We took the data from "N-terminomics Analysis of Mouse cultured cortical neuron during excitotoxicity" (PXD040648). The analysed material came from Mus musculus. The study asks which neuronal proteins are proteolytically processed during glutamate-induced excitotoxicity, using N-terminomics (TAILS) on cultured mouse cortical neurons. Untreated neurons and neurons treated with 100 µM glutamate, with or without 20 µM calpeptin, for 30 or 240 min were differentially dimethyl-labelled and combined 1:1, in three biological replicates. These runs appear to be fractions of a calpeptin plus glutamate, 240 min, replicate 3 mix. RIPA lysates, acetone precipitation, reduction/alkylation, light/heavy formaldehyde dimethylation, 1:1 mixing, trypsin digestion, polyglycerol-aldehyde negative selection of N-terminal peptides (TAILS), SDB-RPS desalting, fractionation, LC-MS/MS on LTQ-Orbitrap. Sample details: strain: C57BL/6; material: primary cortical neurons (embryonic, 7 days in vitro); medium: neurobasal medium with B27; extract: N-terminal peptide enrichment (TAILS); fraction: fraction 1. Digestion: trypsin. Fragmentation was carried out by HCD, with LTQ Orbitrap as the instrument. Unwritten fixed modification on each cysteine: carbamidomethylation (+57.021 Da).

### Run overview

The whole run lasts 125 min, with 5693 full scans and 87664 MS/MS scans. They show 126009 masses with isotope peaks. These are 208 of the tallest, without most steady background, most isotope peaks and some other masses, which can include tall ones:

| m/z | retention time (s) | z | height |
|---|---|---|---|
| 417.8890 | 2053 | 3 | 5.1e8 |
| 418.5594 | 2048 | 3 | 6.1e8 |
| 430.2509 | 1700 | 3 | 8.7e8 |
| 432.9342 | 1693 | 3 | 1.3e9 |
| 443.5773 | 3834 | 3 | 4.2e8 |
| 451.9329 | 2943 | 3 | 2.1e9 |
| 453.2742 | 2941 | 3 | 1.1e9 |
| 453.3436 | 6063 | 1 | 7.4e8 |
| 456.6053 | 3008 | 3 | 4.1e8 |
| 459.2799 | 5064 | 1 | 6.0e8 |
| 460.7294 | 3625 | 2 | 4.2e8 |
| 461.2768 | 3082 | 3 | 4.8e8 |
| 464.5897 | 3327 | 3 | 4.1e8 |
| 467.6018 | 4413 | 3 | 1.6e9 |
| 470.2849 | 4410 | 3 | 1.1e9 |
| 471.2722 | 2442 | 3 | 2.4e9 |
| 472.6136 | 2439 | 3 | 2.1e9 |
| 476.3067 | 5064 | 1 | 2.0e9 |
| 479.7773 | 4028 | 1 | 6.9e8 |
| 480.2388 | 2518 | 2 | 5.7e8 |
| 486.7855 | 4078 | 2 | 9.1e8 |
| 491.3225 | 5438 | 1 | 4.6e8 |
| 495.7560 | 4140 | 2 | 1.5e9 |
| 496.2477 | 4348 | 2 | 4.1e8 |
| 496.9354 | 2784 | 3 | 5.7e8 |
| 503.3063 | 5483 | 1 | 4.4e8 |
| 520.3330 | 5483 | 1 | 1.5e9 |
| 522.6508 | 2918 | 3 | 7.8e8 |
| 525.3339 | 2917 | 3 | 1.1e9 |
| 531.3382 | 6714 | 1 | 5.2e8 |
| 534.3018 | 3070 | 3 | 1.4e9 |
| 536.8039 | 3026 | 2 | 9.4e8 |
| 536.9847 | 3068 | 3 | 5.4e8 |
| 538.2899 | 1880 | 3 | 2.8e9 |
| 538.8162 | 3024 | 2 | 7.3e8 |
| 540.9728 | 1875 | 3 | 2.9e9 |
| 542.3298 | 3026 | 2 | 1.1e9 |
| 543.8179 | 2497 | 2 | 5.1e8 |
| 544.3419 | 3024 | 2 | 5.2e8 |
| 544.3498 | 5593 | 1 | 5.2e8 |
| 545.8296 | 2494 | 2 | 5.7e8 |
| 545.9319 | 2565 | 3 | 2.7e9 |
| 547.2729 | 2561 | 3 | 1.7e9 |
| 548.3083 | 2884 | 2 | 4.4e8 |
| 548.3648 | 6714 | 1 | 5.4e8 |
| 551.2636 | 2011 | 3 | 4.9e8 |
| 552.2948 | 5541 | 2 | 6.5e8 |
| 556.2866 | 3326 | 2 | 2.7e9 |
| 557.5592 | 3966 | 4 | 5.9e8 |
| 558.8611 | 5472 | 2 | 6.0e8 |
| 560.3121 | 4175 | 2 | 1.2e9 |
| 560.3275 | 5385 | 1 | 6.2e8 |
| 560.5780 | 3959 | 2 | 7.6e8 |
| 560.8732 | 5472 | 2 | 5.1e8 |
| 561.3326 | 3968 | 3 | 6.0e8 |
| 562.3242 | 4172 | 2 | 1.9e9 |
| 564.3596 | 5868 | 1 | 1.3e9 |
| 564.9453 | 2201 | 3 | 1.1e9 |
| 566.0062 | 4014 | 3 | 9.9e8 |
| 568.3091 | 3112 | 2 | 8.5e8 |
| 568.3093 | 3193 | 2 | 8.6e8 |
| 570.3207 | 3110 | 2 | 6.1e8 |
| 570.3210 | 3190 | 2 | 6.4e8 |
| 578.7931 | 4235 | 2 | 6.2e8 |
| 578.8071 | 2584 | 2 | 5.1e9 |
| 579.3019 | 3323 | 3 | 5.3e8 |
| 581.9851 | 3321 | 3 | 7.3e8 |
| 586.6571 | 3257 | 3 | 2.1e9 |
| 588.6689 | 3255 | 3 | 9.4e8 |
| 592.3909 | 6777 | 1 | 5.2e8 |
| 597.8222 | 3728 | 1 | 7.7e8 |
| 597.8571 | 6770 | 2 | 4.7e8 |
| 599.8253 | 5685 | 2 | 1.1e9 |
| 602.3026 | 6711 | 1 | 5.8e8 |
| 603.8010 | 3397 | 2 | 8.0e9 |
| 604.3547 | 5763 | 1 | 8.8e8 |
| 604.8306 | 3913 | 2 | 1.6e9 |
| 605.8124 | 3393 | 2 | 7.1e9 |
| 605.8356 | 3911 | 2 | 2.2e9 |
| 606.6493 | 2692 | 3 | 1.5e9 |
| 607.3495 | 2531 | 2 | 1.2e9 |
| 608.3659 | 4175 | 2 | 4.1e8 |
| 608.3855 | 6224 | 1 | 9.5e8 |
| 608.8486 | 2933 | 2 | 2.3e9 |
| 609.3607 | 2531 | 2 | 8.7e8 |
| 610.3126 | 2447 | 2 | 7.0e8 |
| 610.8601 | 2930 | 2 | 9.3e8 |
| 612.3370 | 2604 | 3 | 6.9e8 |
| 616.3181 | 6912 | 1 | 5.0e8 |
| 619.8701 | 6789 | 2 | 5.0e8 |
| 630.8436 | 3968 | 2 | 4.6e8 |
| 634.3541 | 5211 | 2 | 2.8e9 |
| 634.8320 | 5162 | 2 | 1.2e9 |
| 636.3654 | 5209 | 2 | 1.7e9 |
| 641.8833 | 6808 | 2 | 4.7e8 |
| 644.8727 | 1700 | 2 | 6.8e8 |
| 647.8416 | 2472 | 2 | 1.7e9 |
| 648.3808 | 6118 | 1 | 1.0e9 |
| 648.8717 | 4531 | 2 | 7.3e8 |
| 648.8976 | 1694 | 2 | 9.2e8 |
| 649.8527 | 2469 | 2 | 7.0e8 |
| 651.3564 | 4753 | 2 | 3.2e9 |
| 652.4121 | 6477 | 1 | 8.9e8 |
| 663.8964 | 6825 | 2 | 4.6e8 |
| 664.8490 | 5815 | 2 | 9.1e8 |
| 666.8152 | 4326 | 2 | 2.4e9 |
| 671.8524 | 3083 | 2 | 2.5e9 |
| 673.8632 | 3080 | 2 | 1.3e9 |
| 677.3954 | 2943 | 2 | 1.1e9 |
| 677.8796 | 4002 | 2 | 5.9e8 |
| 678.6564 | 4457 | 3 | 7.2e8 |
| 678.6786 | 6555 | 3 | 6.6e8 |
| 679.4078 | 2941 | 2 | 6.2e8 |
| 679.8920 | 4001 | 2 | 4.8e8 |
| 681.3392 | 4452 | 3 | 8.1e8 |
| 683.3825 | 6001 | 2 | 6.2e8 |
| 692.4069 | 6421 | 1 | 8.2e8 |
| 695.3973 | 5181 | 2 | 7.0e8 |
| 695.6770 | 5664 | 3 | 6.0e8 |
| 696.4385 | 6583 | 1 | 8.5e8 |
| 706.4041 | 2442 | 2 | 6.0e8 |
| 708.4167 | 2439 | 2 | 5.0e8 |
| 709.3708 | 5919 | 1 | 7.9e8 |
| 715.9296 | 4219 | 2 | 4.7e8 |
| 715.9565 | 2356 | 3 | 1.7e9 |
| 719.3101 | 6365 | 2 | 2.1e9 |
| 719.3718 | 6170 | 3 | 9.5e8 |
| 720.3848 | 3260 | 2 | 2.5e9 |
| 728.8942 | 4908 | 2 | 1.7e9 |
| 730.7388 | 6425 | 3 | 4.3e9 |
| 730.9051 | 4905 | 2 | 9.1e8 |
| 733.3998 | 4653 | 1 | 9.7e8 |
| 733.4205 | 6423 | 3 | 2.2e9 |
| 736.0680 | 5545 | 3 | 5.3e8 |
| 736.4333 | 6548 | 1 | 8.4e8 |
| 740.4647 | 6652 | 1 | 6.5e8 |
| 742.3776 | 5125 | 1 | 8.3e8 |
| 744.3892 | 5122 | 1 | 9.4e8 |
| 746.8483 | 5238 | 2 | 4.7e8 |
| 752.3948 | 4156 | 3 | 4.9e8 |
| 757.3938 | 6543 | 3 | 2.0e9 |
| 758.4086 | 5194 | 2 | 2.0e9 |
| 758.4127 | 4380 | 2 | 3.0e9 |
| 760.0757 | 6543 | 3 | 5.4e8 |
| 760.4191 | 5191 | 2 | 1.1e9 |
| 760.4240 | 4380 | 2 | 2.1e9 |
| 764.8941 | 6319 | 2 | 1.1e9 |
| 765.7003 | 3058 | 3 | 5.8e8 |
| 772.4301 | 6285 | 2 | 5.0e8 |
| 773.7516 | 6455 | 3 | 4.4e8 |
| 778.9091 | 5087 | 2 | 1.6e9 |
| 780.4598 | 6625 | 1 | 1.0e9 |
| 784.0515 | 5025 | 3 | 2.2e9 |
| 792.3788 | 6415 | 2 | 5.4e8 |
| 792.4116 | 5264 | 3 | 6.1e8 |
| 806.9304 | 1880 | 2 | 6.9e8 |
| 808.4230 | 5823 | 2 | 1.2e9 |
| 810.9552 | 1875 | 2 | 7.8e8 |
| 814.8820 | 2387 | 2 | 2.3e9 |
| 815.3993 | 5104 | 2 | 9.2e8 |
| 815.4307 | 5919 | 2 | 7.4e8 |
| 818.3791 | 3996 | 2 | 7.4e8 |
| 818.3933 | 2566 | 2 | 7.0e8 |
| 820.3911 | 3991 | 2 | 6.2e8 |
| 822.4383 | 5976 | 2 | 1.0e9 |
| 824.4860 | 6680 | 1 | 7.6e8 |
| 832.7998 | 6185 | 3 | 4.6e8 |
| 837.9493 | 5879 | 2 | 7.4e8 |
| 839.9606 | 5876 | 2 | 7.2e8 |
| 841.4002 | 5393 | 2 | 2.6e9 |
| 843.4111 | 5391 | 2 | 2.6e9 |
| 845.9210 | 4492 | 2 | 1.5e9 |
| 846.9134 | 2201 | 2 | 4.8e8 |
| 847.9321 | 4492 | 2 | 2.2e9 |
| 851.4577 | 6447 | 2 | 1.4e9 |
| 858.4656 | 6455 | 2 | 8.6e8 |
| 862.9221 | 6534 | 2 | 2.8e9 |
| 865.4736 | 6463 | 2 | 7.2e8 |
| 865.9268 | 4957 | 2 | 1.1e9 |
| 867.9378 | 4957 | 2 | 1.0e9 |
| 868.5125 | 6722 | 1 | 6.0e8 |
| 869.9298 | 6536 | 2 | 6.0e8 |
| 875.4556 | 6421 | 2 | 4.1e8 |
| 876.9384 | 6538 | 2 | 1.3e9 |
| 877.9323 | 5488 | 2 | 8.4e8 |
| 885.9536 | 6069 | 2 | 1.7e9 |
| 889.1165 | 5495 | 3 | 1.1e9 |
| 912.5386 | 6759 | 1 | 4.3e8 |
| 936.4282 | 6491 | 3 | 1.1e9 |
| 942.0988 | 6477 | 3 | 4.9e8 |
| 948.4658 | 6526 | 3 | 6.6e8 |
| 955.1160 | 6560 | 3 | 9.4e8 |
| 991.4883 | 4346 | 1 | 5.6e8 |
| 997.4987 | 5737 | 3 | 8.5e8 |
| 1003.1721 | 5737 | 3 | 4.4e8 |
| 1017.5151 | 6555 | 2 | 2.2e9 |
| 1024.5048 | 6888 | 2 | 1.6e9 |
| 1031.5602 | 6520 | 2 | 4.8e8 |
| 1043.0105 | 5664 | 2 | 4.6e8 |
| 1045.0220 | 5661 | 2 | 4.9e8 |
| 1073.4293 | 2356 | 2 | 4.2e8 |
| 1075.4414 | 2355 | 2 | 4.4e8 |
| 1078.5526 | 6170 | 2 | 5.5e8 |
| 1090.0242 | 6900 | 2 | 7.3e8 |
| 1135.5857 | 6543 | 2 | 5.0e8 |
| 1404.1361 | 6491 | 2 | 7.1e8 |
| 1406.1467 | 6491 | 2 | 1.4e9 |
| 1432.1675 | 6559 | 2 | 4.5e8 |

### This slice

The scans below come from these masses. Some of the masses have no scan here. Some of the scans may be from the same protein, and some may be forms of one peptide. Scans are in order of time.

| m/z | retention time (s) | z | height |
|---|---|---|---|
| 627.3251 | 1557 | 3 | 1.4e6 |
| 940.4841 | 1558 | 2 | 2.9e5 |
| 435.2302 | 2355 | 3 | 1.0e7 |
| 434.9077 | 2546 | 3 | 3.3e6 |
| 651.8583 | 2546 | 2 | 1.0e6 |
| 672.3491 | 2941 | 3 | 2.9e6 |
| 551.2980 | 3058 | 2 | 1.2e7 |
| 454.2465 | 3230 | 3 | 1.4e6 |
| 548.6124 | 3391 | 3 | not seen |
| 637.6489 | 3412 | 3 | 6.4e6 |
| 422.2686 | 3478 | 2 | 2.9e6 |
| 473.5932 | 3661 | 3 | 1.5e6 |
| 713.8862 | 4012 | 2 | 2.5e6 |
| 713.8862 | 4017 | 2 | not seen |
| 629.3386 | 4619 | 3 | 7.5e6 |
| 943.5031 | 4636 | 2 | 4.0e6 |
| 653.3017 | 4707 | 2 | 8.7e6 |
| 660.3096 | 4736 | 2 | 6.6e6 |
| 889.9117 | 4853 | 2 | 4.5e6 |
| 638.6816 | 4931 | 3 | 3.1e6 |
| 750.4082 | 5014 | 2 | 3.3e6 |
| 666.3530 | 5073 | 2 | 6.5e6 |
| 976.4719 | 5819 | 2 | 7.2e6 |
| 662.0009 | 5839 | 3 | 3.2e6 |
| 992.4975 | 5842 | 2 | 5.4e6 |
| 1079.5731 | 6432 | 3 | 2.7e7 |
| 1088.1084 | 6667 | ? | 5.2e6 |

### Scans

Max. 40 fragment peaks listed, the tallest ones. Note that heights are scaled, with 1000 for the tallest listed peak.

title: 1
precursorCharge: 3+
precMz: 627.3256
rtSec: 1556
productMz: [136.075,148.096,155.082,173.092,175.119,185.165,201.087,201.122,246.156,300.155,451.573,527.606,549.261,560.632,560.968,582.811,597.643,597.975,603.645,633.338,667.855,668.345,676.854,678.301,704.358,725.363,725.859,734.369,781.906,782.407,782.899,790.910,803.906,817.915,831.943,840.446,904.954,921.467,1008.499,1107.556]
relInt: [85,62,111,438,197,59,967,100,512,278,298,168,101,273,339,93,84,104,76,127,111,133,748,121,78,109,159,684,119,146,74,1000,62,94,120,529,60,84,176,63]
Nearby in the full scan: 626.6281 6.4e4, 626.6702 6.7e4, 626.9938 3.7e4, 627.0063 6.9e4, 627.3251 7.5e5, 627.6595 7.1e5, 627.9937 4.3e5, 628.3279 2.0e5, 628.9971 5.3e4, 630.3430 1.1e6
Match: AEVLDSTK(me2)SSK(me2)ESSEAR, probability 0.90
Annotated peaks: 175.12 -> y1; 246.16 -> y2; 549.26 -> y5; 678.30 -> y6; 921.47 -> y8; 1008.50 -> y9; 582.81 -> y10++; 633.34 -> y11++; 676.85 -> y12++; 734.37 -> y13++; 790.91 -> y14++; 527.61 -> y14+++; 840.45 -> y15++; 560.63 -> y15+++; 904.95 -> y16++; 603.65 -> y16+++; 201.09 -> b2; 300.16 -> b3; 817.92 -> b15++; 667.86 -> y12-H2O++; 668.35 -> y12-NH3++; 725.36 -> y13-H2O++; 725.86 -> y13-NH3++; 781.91 -> y14-H2O++; 173.09 -> a2; 560.97 -> y15+++ isotope; 782.41 -> y14-H2O++ isotope

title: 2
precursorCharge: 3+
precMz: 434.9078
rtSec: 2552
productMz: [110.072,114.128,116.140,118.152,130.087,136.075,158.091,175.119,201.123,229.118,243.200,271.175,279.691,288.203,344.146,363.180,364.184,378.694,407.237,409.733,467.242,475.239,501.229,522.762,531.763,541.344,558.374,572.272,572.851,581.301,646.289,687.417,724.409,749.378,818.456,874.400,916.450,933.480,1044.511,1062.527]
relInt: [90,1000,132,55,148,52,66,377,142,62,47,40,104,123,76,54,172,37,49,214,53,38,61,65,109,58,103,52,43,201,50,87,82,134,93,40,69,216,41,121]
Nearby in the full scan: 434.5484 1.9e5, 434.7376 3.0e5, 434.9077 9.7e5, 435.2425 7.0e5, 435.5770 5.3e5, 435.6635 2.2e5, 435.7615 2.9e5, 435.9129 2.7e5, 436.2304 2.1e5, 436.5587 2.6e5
Match: (me2)-LVEDMENK(me2)IR, probability 0.90
Annotated peaks: 175.12 -> y1; 288.20 -> y2; 558.37 -> y4; 279.69 -> y4++; 687.42 -> y5; 818.46 -> y6; 409.73 -> y6++; 933.48 -> y7; 467.24 -> y7++; 1062.53 -> y8; 531.76 -> y8++; 581.30 -> y9++; 158.09 -> y1-NH3; 271.18 -> y2-NH3; 541.34 -> y4-NH3; 916.45 -> y7-NH3; 1044.51 -> y8-H2O; 522.76 -> y8-H2O++; 114.13 -> a1; 201.12 -> int(VE-CO); 229.12 -> int(VE); 344.15 -> int(VED)

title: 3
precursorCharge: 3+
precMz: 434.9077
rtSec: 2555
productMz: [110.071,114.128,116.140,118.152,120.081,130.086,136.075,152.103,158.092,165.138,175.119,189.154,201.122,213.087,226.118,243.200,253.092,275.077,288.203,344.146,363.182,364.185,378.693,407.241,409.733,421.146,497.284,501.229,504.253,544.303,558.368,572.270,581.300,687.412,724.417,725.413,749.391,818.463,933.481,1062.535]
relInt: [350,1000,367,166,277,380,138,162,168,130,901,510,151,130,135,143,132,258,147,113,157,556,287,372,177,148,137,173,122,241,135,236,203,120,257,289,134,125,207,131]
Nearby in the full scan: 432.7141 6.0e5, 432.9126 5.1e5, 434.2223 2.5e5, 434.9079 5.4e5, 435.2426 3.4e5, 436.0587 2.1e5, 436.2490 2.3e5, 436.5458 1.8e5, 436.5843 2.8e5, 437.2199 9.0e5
Same precursor as scan 2 and at about the same time. Recurring here: that scan's y2, y4, y5, y6, y6++, y7, y8 and y9++.
Match: (me2)-LVEDMENK(me2)IR, probability 0.90
Annotated peaks: 175.12 -> y1; 288.20 -> y2; 558.37 -> y4; 687.41 -> y5; 818.46 -> y6; 409.73 -> y6++; 933.48 -> y7; 1062.54 -> y8; 581.30 -> y9++; 158.09 -> y1-NH3; 114.13 -> a1; 344.15 -> int(VED)

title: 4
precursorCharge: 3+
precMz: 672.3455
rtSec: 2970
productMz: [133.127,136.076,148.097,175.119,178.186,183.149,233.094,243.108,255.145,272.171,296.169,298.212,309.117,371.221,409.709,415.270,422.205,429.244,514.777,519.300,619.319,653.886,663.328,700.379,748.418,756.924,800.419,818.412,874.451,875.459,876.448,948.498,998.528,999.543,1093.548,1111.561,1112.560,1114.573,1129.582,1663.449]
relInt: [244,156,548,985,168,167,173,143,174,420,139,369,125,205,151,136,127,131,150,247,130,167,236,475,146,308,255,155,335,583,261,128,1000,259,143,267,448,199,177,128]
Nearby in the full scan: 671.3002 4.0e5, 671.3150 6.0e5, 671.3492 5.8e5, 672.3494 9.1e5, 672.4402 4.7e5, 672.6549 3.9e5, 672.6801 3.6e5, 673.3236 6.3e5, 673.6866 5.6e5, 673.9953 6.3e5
Match: MENQLSASK(me2)PTGGLPETAR, probability 0.35
Annotated peaks: 175.12 -> y1; 800.42 -> y8; 998.53 -> y10; 700.38 -> y14++; 756.92 -> y15++; 748.42 -> y15-NH3++; 233.09 -> a2

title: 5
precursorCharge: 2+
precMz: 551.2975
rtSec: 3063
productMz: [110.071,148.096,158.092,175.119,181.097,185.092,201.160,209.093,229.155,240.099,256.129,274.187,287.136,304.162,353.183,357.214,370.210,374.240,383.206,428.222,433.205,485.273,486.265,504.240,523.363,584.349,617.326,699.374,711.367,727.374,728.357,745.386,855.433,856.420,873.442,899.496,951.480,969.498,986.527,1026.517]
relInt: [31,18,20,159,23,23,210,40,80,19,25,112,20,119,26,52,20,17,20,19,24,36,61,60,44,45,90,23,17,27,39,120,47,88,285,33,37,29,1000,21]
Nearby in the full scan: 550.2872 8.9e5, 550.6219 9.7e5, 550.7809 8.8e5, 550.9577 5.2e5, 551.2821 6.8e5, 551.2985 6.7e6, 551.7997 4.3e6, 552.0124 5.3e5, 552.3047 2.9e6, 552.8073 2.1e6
Match: (me2)-SLQQLAEER, probability 0.90
Annotated peaks: 175.12 -> y1; 304.16 -> y2; 433.21 -> y3; 504.24 -> y4; 617.33 -> y5; 745.39 -> y6; 873.44 -> y7; 986.53 -> y8; 229.16 -> b2; 357.21 -> b3; 485.27 -> b4; 158.09 -> y1-NH3; 287.14 -> y2-NH3; 727.37 -> y6-H2O; 728.36 -> y6-NH3; 855.43 -> y7-H2O; 856.42 -> y7-NH3; 428.22 -> y7-H2O++; 969.50 -> y8-NH3; 201.16 -> a2; 370.21 -> int(LQQ)

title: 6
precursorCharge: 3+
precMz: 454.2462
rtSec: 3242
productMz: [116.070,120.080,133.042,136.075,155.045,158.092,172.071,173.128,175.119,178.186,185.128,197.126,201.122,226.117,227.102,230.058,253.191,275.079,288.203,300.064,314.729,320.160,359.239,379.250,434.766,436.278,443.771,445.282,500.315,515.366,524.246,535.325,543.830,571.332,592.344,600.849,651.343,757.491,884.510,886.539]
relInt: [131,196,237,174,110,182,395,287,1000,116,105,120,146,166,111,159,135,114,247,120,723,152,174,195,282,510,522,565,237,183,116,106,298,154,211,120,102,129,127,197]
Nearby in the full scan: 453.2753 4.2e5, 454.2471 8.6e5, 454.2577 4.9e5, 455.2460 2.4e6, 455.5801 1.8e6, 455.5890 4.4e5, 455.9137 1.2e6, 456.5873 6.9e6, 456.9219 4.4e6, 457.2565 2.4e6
Match: CNSLEEIK(me2)ALR, probability 0.90
Annotated peaks: 175.12 -> y1; 288.20 -> y2; 359.24 -> y3; 515.37 -> y4; 314.73 -> y5++; 757.49 -> y6; 379.25 -> y6++; 886.54 -> y7; 443.77 -> y7++; 500.32 -> y8++; 543.83 -> y9++; 600.85 -> y10++; 275.08 -> b2; 158.09 -> y1-NH3; 434.77 -> y7-H2O++; 592.34 -> y10-NH3++; 133.04 -> a1; 173.13 -> int(SL-CO); 185.13 -> int(AL); 201.12 -> int(SL)

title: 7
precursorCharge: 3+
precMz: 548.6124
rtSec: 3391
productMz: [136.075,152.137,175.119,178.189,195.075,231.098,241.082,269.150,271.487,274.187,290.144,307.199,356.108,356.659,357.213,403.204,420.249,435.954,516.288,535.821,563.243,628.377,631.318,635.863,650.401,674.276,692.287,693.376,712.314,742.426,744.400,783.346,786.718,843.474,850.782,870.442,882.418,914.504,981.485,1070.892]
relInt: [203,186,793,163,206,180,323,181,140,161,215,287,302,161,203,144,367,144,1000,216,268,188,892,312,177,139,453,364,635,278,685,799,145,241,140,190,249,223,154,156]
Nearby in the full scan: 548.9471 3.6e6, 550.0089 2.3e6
Match: EEDAEK(me2)AVIDLNNR, probability 0.90
Annotated peaks: 175.12 -> y1; 403.20 -> y3; 516.29 -> y4; 631.32 -> y5; 744.40 -> y6; 843.47 -> y7; 914.50 -> y8; 535.82 -> y9++; 635.86 -> y11++; 693.38 -> y12++; 241.08 -> b2-H2O; 356.11 -> b3-H2O; 712.31 -> b6-H2O; 356.66 -> b6-H2O++; 783.35 -> b7-H2O; 882.42 -> b8-H2O; 231.10 -> a2; 357.21 -> int(AEK(me2))

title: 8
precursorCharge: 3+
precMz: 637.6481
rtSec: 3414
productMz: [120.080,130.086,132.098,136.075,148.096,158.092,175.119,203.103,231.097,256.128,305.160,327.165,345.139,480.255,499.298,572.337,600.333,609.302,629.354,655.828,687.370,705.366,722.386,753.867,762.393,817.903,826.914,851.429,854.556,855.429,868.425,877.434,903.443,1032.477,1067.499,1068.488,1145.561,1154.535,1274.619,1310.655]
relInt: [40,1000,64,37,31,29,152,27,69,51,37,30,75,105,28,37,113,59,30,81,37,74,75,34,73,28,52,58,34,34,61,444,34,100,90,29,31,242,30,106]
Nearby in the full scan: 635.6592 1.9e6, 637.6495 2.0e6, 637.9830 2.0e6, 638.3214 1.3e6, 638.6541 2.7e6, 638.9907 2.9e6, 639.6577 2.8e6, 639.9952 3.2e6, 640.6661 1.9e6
Match: (me2)-ETENVK(me2)SSEEIESAFR, probability 0.90
Annotated peaks: 175.12 -> y1; 480.26 -> y4; 609.30 -> y5; 722.39 -> y6; 851.43 -> y7; 1067.50 -> y9; 1154.54 -> y10; 1310.66 -> y11; 655.83 -> y11++; 705.37 -> y12++; 762.39 -> y13++; 826.91 -> y14++; 877.43 -> y15++; 158.09 -> y1-NH3; 305.16 -> y2-NH3; 753.87 -> y13-NH3++; 817.90 -> y14-H2O++; 868.43 -> y15-H2O++; 130.09 -> a1; 203.10 -> int(TE-CO); 231.10 -> int(TE); 345.14 -> int(TEN); 120.08 -> imm F

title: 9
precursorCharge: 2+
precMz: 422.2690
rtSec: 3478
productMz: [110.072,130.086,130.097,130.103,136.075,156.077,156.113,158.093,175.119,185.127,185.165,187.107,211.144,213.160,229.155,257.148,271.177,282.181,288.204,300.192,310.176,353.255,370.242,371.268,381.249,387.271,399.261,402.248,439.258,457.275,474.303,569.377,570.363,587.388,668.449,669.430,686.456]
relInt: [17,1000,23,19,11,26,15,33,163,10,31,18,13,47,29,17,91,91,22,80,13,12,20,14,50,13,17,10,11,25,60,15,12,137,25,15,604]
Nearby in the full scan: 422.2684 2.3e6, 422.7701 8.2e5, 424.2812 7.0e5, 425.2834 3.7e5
Match: (me2)-TIDVIVR, probability 0.75; (me2)-TIDVVIR, probability 0.05
The order of two neighbouring residues is in doubt.
Annotated peaks (best match): 175.12 -> y1; 387.27 -> y3; 130.09 -> b1; 669.43 -> b6; 158.09 -> y1-NH3; 370.24 -> y3-NH3; 439.26 -> b4-H2O; 185.17 -> int(VI-CO); 213.16 -> int(VI)

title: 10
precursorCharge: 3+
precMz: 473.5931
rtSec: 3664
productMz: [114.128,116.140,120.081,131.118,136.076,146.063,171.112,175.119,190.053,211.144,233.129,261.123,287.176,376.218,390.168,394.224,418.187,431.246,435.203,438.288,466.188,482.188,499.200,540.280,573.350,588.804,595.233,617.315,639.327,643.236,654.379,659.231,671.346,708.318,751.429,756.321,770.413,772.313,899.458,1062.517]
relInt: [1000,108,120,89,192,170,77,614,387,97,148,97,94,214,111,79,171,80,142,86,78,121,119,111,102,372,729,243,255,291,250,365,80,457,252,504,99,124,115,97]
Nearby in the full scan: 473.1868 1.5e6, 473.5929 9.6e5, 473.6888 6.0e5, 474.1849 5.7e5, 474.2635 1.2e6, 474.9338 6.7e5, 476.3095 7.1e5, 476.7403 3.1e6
Match: (me2)-LTPYEVDELRR, probability 0.90
Annotated peaks: 175.12 -> y1; 573.35 -> y4; 287.18 -> y4++; 394.22 -> y6++; 540.28 -> y8++; 588.80 -> y9++; 639.33 -> y10++; 671.35 -> y5-NH3; 770.41 -> y6-NH3; 899.46 -> y7-NH3; 1062.52 -> y8-NH3; 114.13 -> a1; 390.17 -> int(PYE); 136.08 -> imm Y

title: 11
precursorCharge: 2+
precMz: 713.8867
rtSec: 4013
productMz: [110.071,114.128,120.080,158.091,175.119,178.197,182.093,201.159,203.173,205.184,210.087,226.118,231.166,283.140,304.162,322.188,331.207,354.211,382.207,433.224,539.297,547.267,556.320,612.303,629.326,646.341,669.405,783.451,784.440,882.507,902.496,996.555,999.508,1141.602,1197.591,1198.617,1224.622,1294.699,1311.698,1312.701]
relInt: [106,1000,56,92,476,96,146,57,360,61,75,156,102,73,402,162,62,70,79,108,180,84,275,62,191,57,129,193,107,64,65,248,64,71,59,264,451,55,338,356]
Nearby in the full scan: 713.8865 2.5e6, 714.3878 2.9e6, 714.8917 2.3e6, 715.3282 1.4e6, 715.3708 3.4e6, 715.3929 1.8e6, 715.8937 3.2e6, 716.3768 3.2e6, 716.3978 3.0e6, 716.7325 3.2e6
Match: (me2)-SLSDNVNLPQGVR, probability 0.90
Annotated peaks: 175.12 -> y1; 331.21 -> y3; 556.32 -> y5; 669.41 -> y6; 783.45 -> y7; 882.51 -> y8; 996.56 -> y9; 1198.62 -> y11; 1311.70 -> y12; 158.09 -> y1-NH3; 539.30 -> y5-NH3; 201.16 -> a2; 283.14 -> int(PQG); 382.21 -> int(PQGV); 1312.70 -> y12 isotope

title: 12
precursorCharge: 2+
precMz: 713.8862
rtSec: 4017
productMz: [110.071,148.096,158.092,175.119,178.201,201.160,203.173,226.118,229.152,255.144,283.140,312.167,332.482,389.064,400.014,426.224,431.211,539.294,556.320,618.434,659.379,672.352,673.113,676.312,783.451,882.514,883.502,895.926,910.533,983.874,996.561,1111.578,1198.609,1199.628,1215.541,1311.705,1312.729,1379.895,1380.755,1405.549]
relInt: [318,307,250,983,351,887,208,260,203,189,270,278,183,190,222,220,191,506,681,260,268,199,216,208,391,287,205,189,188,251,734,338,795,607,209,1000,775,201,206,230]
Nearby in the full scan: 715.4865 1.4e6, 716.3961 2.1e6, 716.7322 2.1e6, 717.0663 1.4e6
Same precursor as scan 11 and at about the same time. Recurring here: that scan's y1, y5, y7, y8, y9, y11 and y12.
Match: (me2)-SLSDNVNLPQGVR, probability 0.90
Annotated peaks: 175.12 -> y1; 556.32 -> y5; 783.45 -> y7; 882.51 -> y8; 996.56 -> y9; 1111.58 -> y10; 1198.61 -> y11; 1311.71 -> y12; 229.15 -> b2; 431.21 -> b4; 158.09 -> y1-NH3; 539.29 -> y5-NH3; 201.16 -> a2; 226.12 -> int(PQ); 283.14 -> int(PQG)

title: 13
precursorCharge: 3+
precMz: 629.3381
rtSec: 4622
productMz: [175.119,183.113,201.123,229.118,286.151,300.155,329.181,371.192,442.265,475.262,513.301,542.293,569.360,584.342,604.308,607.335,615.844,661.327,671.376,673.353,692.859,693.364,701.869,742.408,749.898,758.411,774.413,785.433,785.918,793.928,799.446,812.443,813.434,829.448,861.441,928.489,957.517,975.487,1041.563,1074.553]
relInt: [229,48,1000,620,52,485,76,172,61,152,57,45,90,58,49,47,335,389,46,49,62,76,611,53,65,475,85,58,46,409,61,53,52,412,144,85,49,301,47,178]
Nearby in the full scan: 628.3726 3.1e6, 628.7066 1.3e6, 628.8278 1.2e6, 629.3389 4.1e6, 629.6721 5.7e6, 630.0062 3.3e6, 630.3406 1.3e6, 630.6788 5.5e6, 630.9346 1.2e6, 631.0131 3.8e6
Match: DLAALGDK(me2)VNSLGETAQR, probability 0.90
Annotated peaks: 175.12 -> y1; 475.26 -> y4; 604.31 -> y5; 661.33 -> y6; 774.41 -> y7; 861.44 -> y8; 975.49 -> y9; 1074.55 -> y10; 615.84 -> y11++; 673.35 -> y12++; 701.87 -> y13++; 758.41 -> y14++; 793.93 -> y15++; 829.45 -> y16++; 229.12 -> b2; 300.16 -> b3; 371.19 -> b4; 286.15 -> y2-NH3; 607.34 -> y11-NH3++; 692.86 -> y13-H2O++; 749.90 -> y14-NH3++; 201.12 -> a2; 329.18 -> int(GDK(me2)); 442.27 -> int(LGDK(me2)); 693.36 -> y13-H2O++ isotope

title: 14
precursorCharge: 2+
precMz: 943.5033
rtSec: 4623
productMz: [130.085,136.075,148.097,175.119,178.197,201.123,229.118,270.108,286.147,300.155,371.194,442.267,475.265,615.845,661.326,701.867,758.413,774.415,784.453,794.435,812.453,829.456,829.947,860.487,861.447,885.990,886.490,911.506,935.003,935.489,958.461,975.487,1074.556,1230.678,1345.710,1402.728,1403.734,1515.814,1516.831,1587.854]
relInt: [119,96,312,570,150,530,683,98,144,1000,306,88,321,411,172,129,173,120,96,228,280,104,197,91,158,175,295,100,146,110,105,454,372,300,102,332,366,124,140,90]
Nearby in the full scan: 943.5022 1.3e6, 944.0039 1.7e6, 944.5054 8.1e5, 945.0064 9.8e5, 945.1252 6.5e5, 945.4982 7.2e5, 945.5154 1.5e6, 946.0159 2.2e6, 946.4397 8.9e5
Same neutral mass as scan 13, in a different charge state and at about the same time. Shared peaks include scan 13's y7, y8, y9, y10, y11++, y13++, y14++ and y16++.
Match: DLAALGDK(me2)VNSLGETAQR, probability 0.90
Annotated peaks: 175.12 -> y1; 475.27 -> y4; 661.33 -> y6; 774.42 -> y7; 861.45 -> y8; 975.49 -> y9; 1074.56 -> y10; 1230.68 -> y11; 615.85 -> y11++; 1345.71 -> y12; 1402.73 -> y13; 701.87 -> y13++; 1515.81 -> y14; 758.41 -> y14++; 829.46 -> y16++; 885.99 -> y17++; 229.12 -> b2; 300.16 -> b3; 371.19 -> b4; 812.45 -> b8; 286.15 -> y2-NH3; 958.46 -> y9-NH3; 794.44 -> b8-H2O; 201.12 -> a2; 784.45 -> a8; 442.27 -> int(LGDK(me2)); 886.49 -> y17++ isotope; 1403.73 -> y13 isotope

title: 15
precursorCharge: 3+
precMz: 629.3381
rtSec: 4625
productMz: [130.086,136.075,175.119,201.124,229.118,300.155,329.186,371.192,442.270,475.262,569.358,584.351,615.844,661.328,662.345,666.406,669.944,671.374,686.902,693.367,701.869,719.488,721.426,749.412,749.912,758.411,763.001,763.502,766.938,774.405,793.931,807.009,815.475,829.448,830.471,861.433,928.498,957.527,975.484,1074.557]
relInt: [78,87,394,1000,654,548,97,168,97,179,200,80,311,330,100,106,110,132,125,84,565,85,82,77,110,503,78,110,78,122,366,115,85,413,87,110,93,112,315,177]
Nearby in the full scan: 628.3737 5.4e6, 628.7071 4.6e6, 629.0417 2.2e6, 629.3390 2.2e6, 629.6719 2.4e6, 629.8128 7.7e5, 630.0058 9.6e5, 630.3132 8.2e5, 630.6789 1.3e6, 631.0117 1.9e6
Same precursor as scan 13 and at about the same time. Recurring here: scan 13's y8, y9, y10, y11++, y13++, y14++, y15++ and y16++.
Match: DLAALGDK(me2)VNSLGETAQR, probability 0.90
Annotated peaks: 175.12 -> y1; 475.26 -> y4; 661.33 -> y6; 774.41 -> y7; 861.43 -> y8; 975.48 -> y9; 1074.56 -> y10; 615.84 -> y11++; 701.87 -> y13++; 758.41 -> y14++; 793.93 -> y15++; 829.45 -> y16++; 229.12 -> b2; 300.16 -> b3; 371.19 -> b4; 749.41 -> y14-H2O++; 201.12 -> a2; 749.91 -> y14-H2O++ isotope

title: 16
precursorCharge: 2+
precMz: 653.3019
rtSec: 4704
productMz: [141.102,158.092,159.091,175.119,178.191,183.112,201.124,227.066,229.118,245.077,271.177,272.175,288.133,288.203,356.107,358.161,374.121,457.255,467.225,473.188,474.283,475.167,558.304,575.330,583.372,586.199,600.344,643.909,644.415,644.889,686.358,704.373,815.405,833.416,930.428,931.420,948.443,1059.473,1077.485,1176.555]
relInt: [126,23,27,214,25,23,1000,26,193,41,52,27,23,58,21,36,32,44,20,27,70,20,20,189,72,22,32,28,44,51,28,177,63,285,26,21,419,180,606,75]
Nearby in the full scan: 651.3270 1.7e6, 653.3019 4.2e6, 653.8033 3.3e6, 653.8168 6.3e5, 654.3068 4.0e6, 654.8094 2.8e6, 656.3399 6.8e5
Match: unassigned

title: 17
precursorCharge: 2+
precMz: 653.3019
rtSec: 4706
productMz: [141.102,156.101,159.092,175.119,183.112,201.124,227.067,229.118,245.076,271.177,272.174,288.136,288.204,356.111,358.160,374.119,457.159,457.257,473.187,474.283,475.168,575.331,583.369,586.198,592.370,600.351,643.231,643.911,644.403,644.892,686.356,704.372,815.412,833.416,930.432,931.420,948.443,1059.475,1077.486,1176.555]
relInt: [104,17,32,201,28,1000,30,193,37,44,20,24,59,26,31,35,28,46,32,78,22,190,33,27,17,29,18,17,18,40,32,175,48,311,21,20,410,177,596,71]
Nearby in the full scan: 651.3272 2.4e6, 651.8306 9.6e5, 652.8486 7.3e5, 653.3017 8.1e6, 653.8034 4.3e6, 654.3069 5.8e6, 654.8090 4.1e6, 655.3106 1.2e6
Match: unknown

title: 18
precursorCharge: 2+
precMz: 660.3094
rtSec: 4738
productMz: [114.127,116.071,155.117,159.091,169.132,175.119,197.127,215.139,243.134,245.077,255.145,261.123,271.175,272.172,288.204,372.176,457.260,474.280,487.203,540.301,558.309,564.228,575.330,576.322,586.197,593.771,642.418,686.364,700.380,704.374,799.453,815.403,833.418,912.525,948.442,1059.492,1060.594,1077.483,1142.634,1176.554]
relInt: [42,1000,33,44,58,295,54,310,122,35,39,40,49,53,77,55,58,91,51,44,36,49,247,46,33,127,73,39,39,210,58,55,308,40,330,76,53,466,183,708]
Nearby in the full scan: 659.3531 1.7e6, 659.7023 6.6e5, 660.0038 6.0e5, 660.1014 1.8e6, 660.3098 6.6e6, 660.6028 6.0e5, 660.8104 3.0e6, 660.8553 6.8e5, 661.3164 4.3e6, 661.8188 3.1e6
Match: (me2)-DVEDEETWIR, probability 0.90
Annotated peaks: 175.12 -> y1; 288.20 -> y2; 474.28 -> y3; 575.33 -> y4; 704.37 -> y5; 833.42 -> y6; 948.44 -> y7; 1077.48 -> y8; 1176.55 -> y9; 243.13 -> b2; 372.18 -> b3; 487.20 -> b4; 271.18 -> y2-NH3; 457.26 -> y3-NH3; 558.31 -> y4-NH3; 686.36 -> y5-H2O; 815.40 -> y6-H2O; 116.07 -> a1; 215.14 -> a2; 245.08 -> int(ED); 159.09 -> imm W

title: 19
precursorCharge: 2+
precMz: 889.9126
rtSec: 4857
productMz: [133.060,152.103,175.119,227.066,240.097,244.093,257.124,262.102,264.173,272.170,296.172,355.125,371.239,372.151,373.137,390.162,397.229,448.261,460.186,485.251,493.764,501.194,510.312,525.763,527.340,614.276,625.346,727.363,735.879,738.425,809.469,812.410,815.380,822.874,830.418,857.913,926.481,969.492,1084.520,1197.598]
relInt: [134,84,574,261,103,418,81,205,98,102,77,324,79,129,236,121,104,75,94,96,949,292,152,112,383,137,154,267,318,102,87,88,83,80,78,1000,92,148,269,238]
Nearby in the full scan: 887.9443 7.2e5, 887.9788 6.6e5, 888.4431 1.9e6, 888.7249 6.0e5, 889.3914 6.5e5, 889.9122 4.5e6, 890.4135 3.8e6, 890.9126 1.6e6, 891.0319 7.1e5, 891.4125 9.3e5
Match: (ac)-SDQQLDCALDLM(ox)RR, probability 0.40
Annotated peaks: 175.12 -> y1; 525.76 -> y8++; 373.14 -> b3; 501.19 -> b4; 614.28 -> b5; 527.34 -> y4-CH4SO; 493.76 -> y8-CH4SO++; 227.07 -> b2-H2O; 355.13 -> b3-H2O; 857.91 -> p-CH4SO++; 372.15 -> int(DQQ); 460.19 -> int(LDCA)

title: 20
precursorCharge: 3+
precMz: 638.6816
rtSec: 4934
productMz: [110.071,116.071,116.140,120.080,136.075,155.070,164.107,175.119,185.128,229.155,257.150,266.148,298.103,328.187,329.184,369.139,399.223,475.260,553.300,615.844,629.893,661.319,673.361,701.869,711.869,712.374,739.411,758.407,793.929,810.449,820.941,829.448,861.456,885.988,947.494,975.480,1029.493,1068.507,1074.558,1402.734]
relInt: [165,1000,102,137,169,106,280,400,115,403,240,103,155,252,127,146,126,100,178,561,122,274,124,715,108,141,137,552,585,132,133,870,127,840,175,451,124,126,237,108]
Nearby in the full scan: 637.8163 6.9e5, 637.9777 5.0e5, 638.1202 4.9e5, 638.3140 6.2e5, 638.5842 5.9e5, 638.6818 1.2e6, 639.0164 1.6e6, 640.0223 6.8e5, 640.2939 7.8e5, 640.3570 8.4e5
Compared with scan 13, this peptide measures about 28.03 Da heavier. The peaks in common include that scan's y9, y10, y11++, y12++, y13++, y14++, y15++ and y16++. Moved by the same mass: scan 13's b2 to 257.15, b3 to 328.19, b4 to 399.22.
Match: (me2)-DLAALGDK(me2)VNSLGETAQR, probability 0.90
Annotated peaks: 175.12 -> y1; 475.26 -> y4; 661.32 -> y6; 861.46 -> y8; 975.48 -> y9; 1074.56 -> y10; 615.84 -> y11++; 673.36 -> y12++; 1402.73 -> y13; 701.87 -> y13++; 758.41 -> y14++; 793.93 -> y15++; 829.45 -> y16++; 553.30 -> y16+++; 885.99 -> y17++; 257.15 -> b2; 328.19 -> b3; 399.22 -> b4; 820.94 -> y16-NH3++; 711.87 -> b14-NH3++; 116.07 -> a1; 229.16 -> a2; 185.13 -> int(LA); 329.18 -> int(GDK(me2)); 712.37 -> b14-NH3++ isotope

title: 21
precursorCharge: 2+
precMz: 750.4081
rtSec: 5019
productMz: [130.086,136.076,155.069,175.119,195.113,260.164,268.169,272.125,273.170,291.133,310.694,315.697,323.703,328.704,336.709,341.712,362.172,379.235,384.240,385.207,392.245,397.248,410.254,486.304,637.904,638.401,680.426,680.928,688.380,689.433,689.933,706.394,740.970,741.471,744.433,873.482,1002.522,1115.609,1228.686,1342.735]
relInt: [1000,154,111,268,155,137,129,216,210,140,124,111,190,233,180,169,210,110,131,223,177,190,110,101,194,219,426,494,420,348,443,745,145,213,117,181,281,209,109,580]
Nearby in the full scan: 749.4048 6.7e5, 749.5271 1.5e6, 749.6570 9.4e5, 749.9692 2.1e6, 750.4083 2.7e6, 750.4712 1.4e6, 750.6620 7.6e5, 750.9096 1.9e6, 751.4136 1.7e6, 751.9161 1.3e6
Match: (me2)-ENLLEEQGSIALR, probability 0.90
Annotated peaks: 175.12 -> y1; 744.43 -> y7; 873.48 -> y8; 1002.52 -> y9; 1115.61 -> y10; 1228.69 -> y11; 1342.74 -> y12; 272.13 -> b2; 385.21 -> b3; 130.09 -> a1

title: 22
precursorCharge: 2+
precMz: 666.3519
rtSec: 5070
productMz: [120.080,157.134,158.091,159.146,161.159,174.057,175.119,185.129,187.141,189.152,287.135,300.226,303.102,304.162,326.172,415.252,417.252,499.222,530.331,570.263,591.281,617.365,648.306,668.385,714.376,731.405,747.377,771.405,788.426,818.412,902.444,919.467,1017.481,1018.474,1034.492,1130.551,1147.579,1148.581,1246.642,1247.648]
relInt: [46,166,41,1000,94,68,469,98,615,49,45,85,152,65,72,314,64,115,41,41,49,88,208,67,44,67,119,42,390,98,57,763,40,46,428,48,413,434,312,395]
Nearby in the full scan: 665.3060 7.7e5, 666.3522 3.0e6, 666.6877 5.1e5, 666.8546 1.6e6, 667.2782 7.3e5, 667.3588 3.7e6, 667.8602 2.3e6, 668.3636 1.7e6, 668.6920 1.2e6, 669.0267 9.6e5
Match: (me2)-GVIDMGNSLIER, probability 0.90
Annotated peaks: 175.12 -> y1; 304.16 -> y2; 530.33 -> y4; 617.37 -> y5; 731.41 -> y6; 788.43 -> y7; 919.47 -> y8; 1034.49 -> y9; 1147.58 -> y10; 1246.64 -> y11; 185.13 -> b2; 158.09 -> y1-NH3; 287.14 -> y2-NH3; 714.38 -> y6-NH3; 771.41 -> y7-NH3; 902.44 -> y8-NH3; 1130.55 -> y10-NH3; 157.13 -> a2; 1148.58 -> y10 isotope; 1247.65 -> y11 isotope

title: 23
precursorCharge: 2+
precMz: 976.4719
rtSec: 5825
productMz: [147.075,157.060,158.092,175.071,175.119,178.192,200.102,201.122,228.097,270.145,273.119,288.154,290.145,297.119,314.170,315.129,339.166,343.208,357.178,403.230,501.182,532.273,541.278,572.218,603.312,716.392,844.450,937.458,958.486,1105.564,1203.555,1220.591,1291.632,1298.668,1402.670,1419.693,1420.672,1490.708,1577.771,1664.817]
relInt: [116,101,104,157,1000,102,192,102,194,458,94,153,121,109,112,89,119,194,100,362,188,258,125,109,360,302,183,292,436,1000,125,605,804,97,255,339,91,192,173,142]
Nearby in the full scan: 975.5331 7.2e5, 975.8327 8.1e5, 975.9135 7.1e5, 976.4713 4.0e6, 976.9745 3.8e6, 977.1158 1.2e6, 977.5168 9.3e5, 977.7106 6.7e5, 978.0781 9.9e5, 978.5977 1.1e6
Match: SSLSSAQADFNQLAELDR, probability 0.99
Annotated peaks: 175.12 -> y1; 290.15 -> y2; 403.23 -> y3; 532.27 -> y4; 603.31 -> y5; 716.39 -> y6; 844.45 -> y7; 958.49 -> y8; 1105.56 -> y9; 1220.59 -> y10; 1291.63 -> y11; 1419.69 -> y12; 1490.71 -> y13; 1577.77 -> y14; 1664.82 -> y15; 175.07 -> b2; 288.15 -> b3; 1420.67 -> b14; 158.09 -> y1-NH3; 273.12 -> y2-NH3; 1203.56 -> y10-NH3; 157.06 -> b2-H2O; 270.15 -> b3-H2O; 357.18 -> b4-H2O; 1402.67 -> b14-H2O; 147.08 -> a2; 200.10 -> int(AQ); 201.12 -> int(SL); 314.17 -> int(LAE); 315.13 -> int(QAD)

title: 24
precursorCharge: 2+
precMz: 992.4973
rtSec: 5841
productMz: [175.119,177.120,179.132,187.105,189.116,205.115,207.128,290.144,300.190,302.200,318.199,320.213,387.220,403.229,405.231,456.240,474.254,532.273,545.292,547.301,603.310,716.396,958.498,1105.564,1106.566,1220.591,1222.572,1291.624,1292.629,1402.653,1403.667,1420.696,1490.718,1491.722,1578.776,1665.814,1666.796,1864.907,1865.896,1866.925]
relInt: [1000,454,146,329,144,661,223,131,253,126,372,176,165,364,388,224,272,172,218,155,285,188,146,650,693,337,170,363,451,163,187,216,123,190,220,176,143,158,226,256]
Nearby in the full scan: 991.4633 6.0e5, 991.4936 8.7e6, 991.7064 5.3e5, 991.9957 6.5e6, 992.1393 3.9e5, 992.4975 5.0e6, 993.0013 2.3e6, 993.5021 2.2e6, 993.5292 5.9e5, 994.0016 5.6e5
Compared with scan 23, the neutral mass is about 32.05 Da heavier. Recurring here: scan 23's y4, y5, y6, y8, y9, y10, y11 and y13. Moved by the same mass: scan 23's b2 to 207.13, b3 to 320.21.
Match: (me2+4)-SSLSSAQADFNQLAELDR, probability 0.90
Annotated peaks: 175.12 -> y1; 290.14 -> y2; 403.23 -> y3; 532.27 -> y4; 603.31 -> y5; 716.40 -> y6; 958.50 -> y8; 1105.56 -> y9; 1220.59 -> y10; 1291.62 -> y11; 1490.72 -> y13; 1864.91 -> y17; 207.13 -> b2; 320.21 -> b3; 1402.65 -> y12-NH3; 189.12 -> b2-H2O; 302.20 -> b3-H2O; 547.30 -> b6-H2O; 179.13 -> a2; 1106.57 -> y9 isotope; 1292.63 -> y11 isotope; 1403.67 -> y12-NH3 isotope; 1491.72 -> y13 isotope; 1865.90 -> y17 isotope

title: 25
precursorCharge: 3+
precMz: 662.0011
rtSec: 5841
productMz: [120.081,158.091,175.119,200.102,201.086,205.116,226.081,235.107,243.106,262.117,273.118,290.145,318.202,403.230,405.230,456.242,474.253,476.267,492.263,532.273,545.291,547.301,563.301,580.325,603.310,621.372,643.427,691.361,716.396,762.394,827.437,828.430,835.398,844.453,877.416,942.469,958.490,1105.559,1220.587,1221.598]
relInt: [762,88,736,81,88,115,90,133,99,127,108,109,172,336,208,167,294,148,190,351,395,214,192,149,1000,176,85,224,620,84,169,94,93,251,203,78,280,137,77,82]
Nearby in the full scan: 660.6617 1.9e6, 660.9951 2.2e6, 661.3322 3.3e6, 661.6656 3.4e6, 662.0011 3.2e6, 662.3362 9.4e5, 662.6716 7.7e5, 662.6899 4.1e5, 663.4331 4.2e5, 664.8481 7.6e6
Same neutral mass as scan 24, at another charge and at about the same time. Recurring here: scan 24's y2, y3, y4, y5, y6, y8, y9 and y10.
Match: (me2+4)-SSLSSAQADFNQLAELDR, probability 0.90
Annotated peaks: 175.12 -> y1; 290.15 -> y2; 403.23 -> y3; 532.27 -> y4; 603.31 -> y5; 716.40 -> y6; 844.45 -> y7; 958.49 -> y8; 1105.56 -> y9; 1220.59 -> y10; 158.09 -> y1-NH3; 273.12 -> y2-NH3; 476.27 -> b5-H2O; 547.30 -> b6-H2O; 200.10 -> int(AQ); 201.09 -> int(AE); 262.12 -> int(FN); 120.08 -> imm F; 1221.60 -> y10 isotope

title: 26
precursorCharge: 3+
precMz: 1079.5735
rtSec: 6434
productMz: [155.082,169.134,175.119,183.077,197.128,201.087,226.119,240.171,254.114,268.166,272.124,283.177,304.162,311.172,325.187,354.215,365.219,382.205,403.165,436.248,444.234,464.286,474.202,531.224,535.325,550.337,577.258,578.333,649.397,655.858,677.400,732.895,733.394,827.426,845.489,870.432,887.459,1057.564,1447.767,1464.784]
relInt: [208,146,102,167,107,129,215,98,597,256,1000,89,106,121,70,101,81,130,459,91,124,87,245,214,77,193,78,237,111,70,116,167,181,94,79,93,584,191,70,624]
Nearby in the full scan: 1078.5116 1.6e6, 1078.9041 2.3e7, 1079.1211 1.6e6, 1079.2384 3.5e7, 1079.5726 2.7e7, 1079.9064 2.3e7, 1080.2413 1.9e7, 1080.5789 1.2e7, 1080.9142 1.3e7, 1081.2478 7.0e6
Match: (me2)-ASAM(ox)AGAGPAPGLPVAGGPVVPGPGVGIPGK(me2)SGEER, probability 0.40
Annotated peaks: 175.12 -> y1; 304.16 -> y2; 577.26 -> y5; 887.46 -> y8; 444.23 -> y8++; 1057.56 -> y10; 655.86 -> y13++; 1464.78 -> y15; 732.90 -> y15++; 870.43 -> y8-NH3; 1447.77 -> y15-NH3; 226.12 -> int(AGP); 268.17 -> int(PGL); 311.17 -> int(GGPV); 325.19 -> int(PVAG); 365.22 -> int(PGLP); 464.29 -> int(PGLPV); 535.33 -> int(PGLPVA); 733.39 -> y15++ isotope

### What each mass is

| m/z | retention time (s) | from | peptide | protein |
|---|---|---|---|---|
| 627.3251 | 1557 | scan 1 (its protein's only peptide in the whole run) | AEVLDSTK(me2)SSK(me2)ESSEAR | Uqcrfs1 (rests on one peptide) |
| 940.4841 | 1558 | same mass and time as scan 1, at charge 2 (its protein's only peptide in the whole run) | AEVLDSTK(me2)SSK(me2)ESSEAR | Uqcrfs1 (rests on one peptide) |
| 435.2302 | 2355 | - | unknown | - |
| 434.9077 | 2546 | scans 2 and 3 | (me2)-LVEDMENK(me2)IR | Capzb |
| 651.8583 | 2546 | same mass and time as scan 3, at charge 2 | (me2)-LVEDMENK(me2)IR | Capzb |
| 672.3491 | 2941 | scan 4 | MENQLSASK(me2)PTGGLPETAR (only a guess) | Macf1, if the peptide is right |
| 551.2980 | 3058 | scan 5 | (me2)-SLQQLAEER | Sptan1 |
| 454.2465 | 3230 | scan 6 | CNSLEEIK(me2)ALR | Sptan1 |
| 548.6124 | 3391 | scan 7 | EEDAEK(me2)AVIDLNNR | U2af1 |
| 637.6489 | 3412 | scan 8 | (me2)-ETENVK(me2)SSEEIESAFR | Sptan1 |
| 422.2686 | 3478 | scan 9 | (me2)-TIDVIVR (uncertain) | Macf1, if the peptide is right |
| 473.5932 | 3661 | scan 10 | (me2)-LTPYEVDELRR | Ddx17 |
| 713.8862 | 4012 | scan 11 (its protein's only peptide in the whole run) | (me2)-SLSDNVNLPQGVR | Dclk2 (rests on one peptide) |
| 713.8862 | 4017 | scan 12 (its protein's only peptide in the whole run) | (me2)-SLSDNVNLPQGVR | Dclk2 (rests on one peptide) |
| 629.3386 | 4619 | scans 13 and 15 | DLAALGDK(me2)VNSLGETAQR | Sptan1 |
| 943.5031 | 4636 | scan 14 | DLAALGDK(me2)VNSLGETAQR | Sptan1 |
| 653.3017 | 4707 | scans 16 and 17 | unknown | - |
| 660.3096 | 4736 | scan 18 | (me2)-DVEDEETWIR | Sptan1 |
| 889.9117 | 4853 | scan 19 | (ac)-SDQQLDCALDLM(ox)RR (only a guess) | Capzb, if the peptide is right |
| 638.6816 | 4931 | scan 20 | (me2)-DLAALGDK(me2)VNSLGETAQR | Sptan1 |
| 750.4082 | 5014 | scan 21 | (me2)-ENLLEEQGSIALR | Sptan1 |
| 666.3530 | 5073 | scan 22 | (me2)-GVIDMGNSLIER | Sptan1 |
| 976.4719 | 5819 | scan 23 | SSLSSAQADFNQLAELDR | Sptan1 |
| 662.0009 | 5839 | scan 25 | (me2+4)-SSLSSAQADFNQLAELDR | Sptan1 |
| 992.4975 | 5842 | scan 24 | (me2+4)-SSLSSAQADFNQLAELDR | Sptan1 |
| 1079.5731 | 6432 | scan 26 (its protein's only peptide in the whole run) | (me2)-ASAM(ox)AGAGPAPGLPVAGGPVVPGPGVGIPGK(me2)SGEER (only a guess) | Rbm42, if the peptide is right (rests on one peptide) |
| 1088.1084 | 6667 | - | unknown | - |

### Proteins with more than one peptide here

- Scans 5, 6, 8, 13, 14, 15, 18, 20, 21, 22, 23, 24 and 25: 8 peptides of Spectrin alpha chain, non-erythrocytic 1 (Sptan1, P16546). These scans cover residues 792-801, 1033-1045, 1217-1225, 1281-1298, 1608-1619, 2120-2130, 2138-2155 and 2399-2414 of its 2472 residues.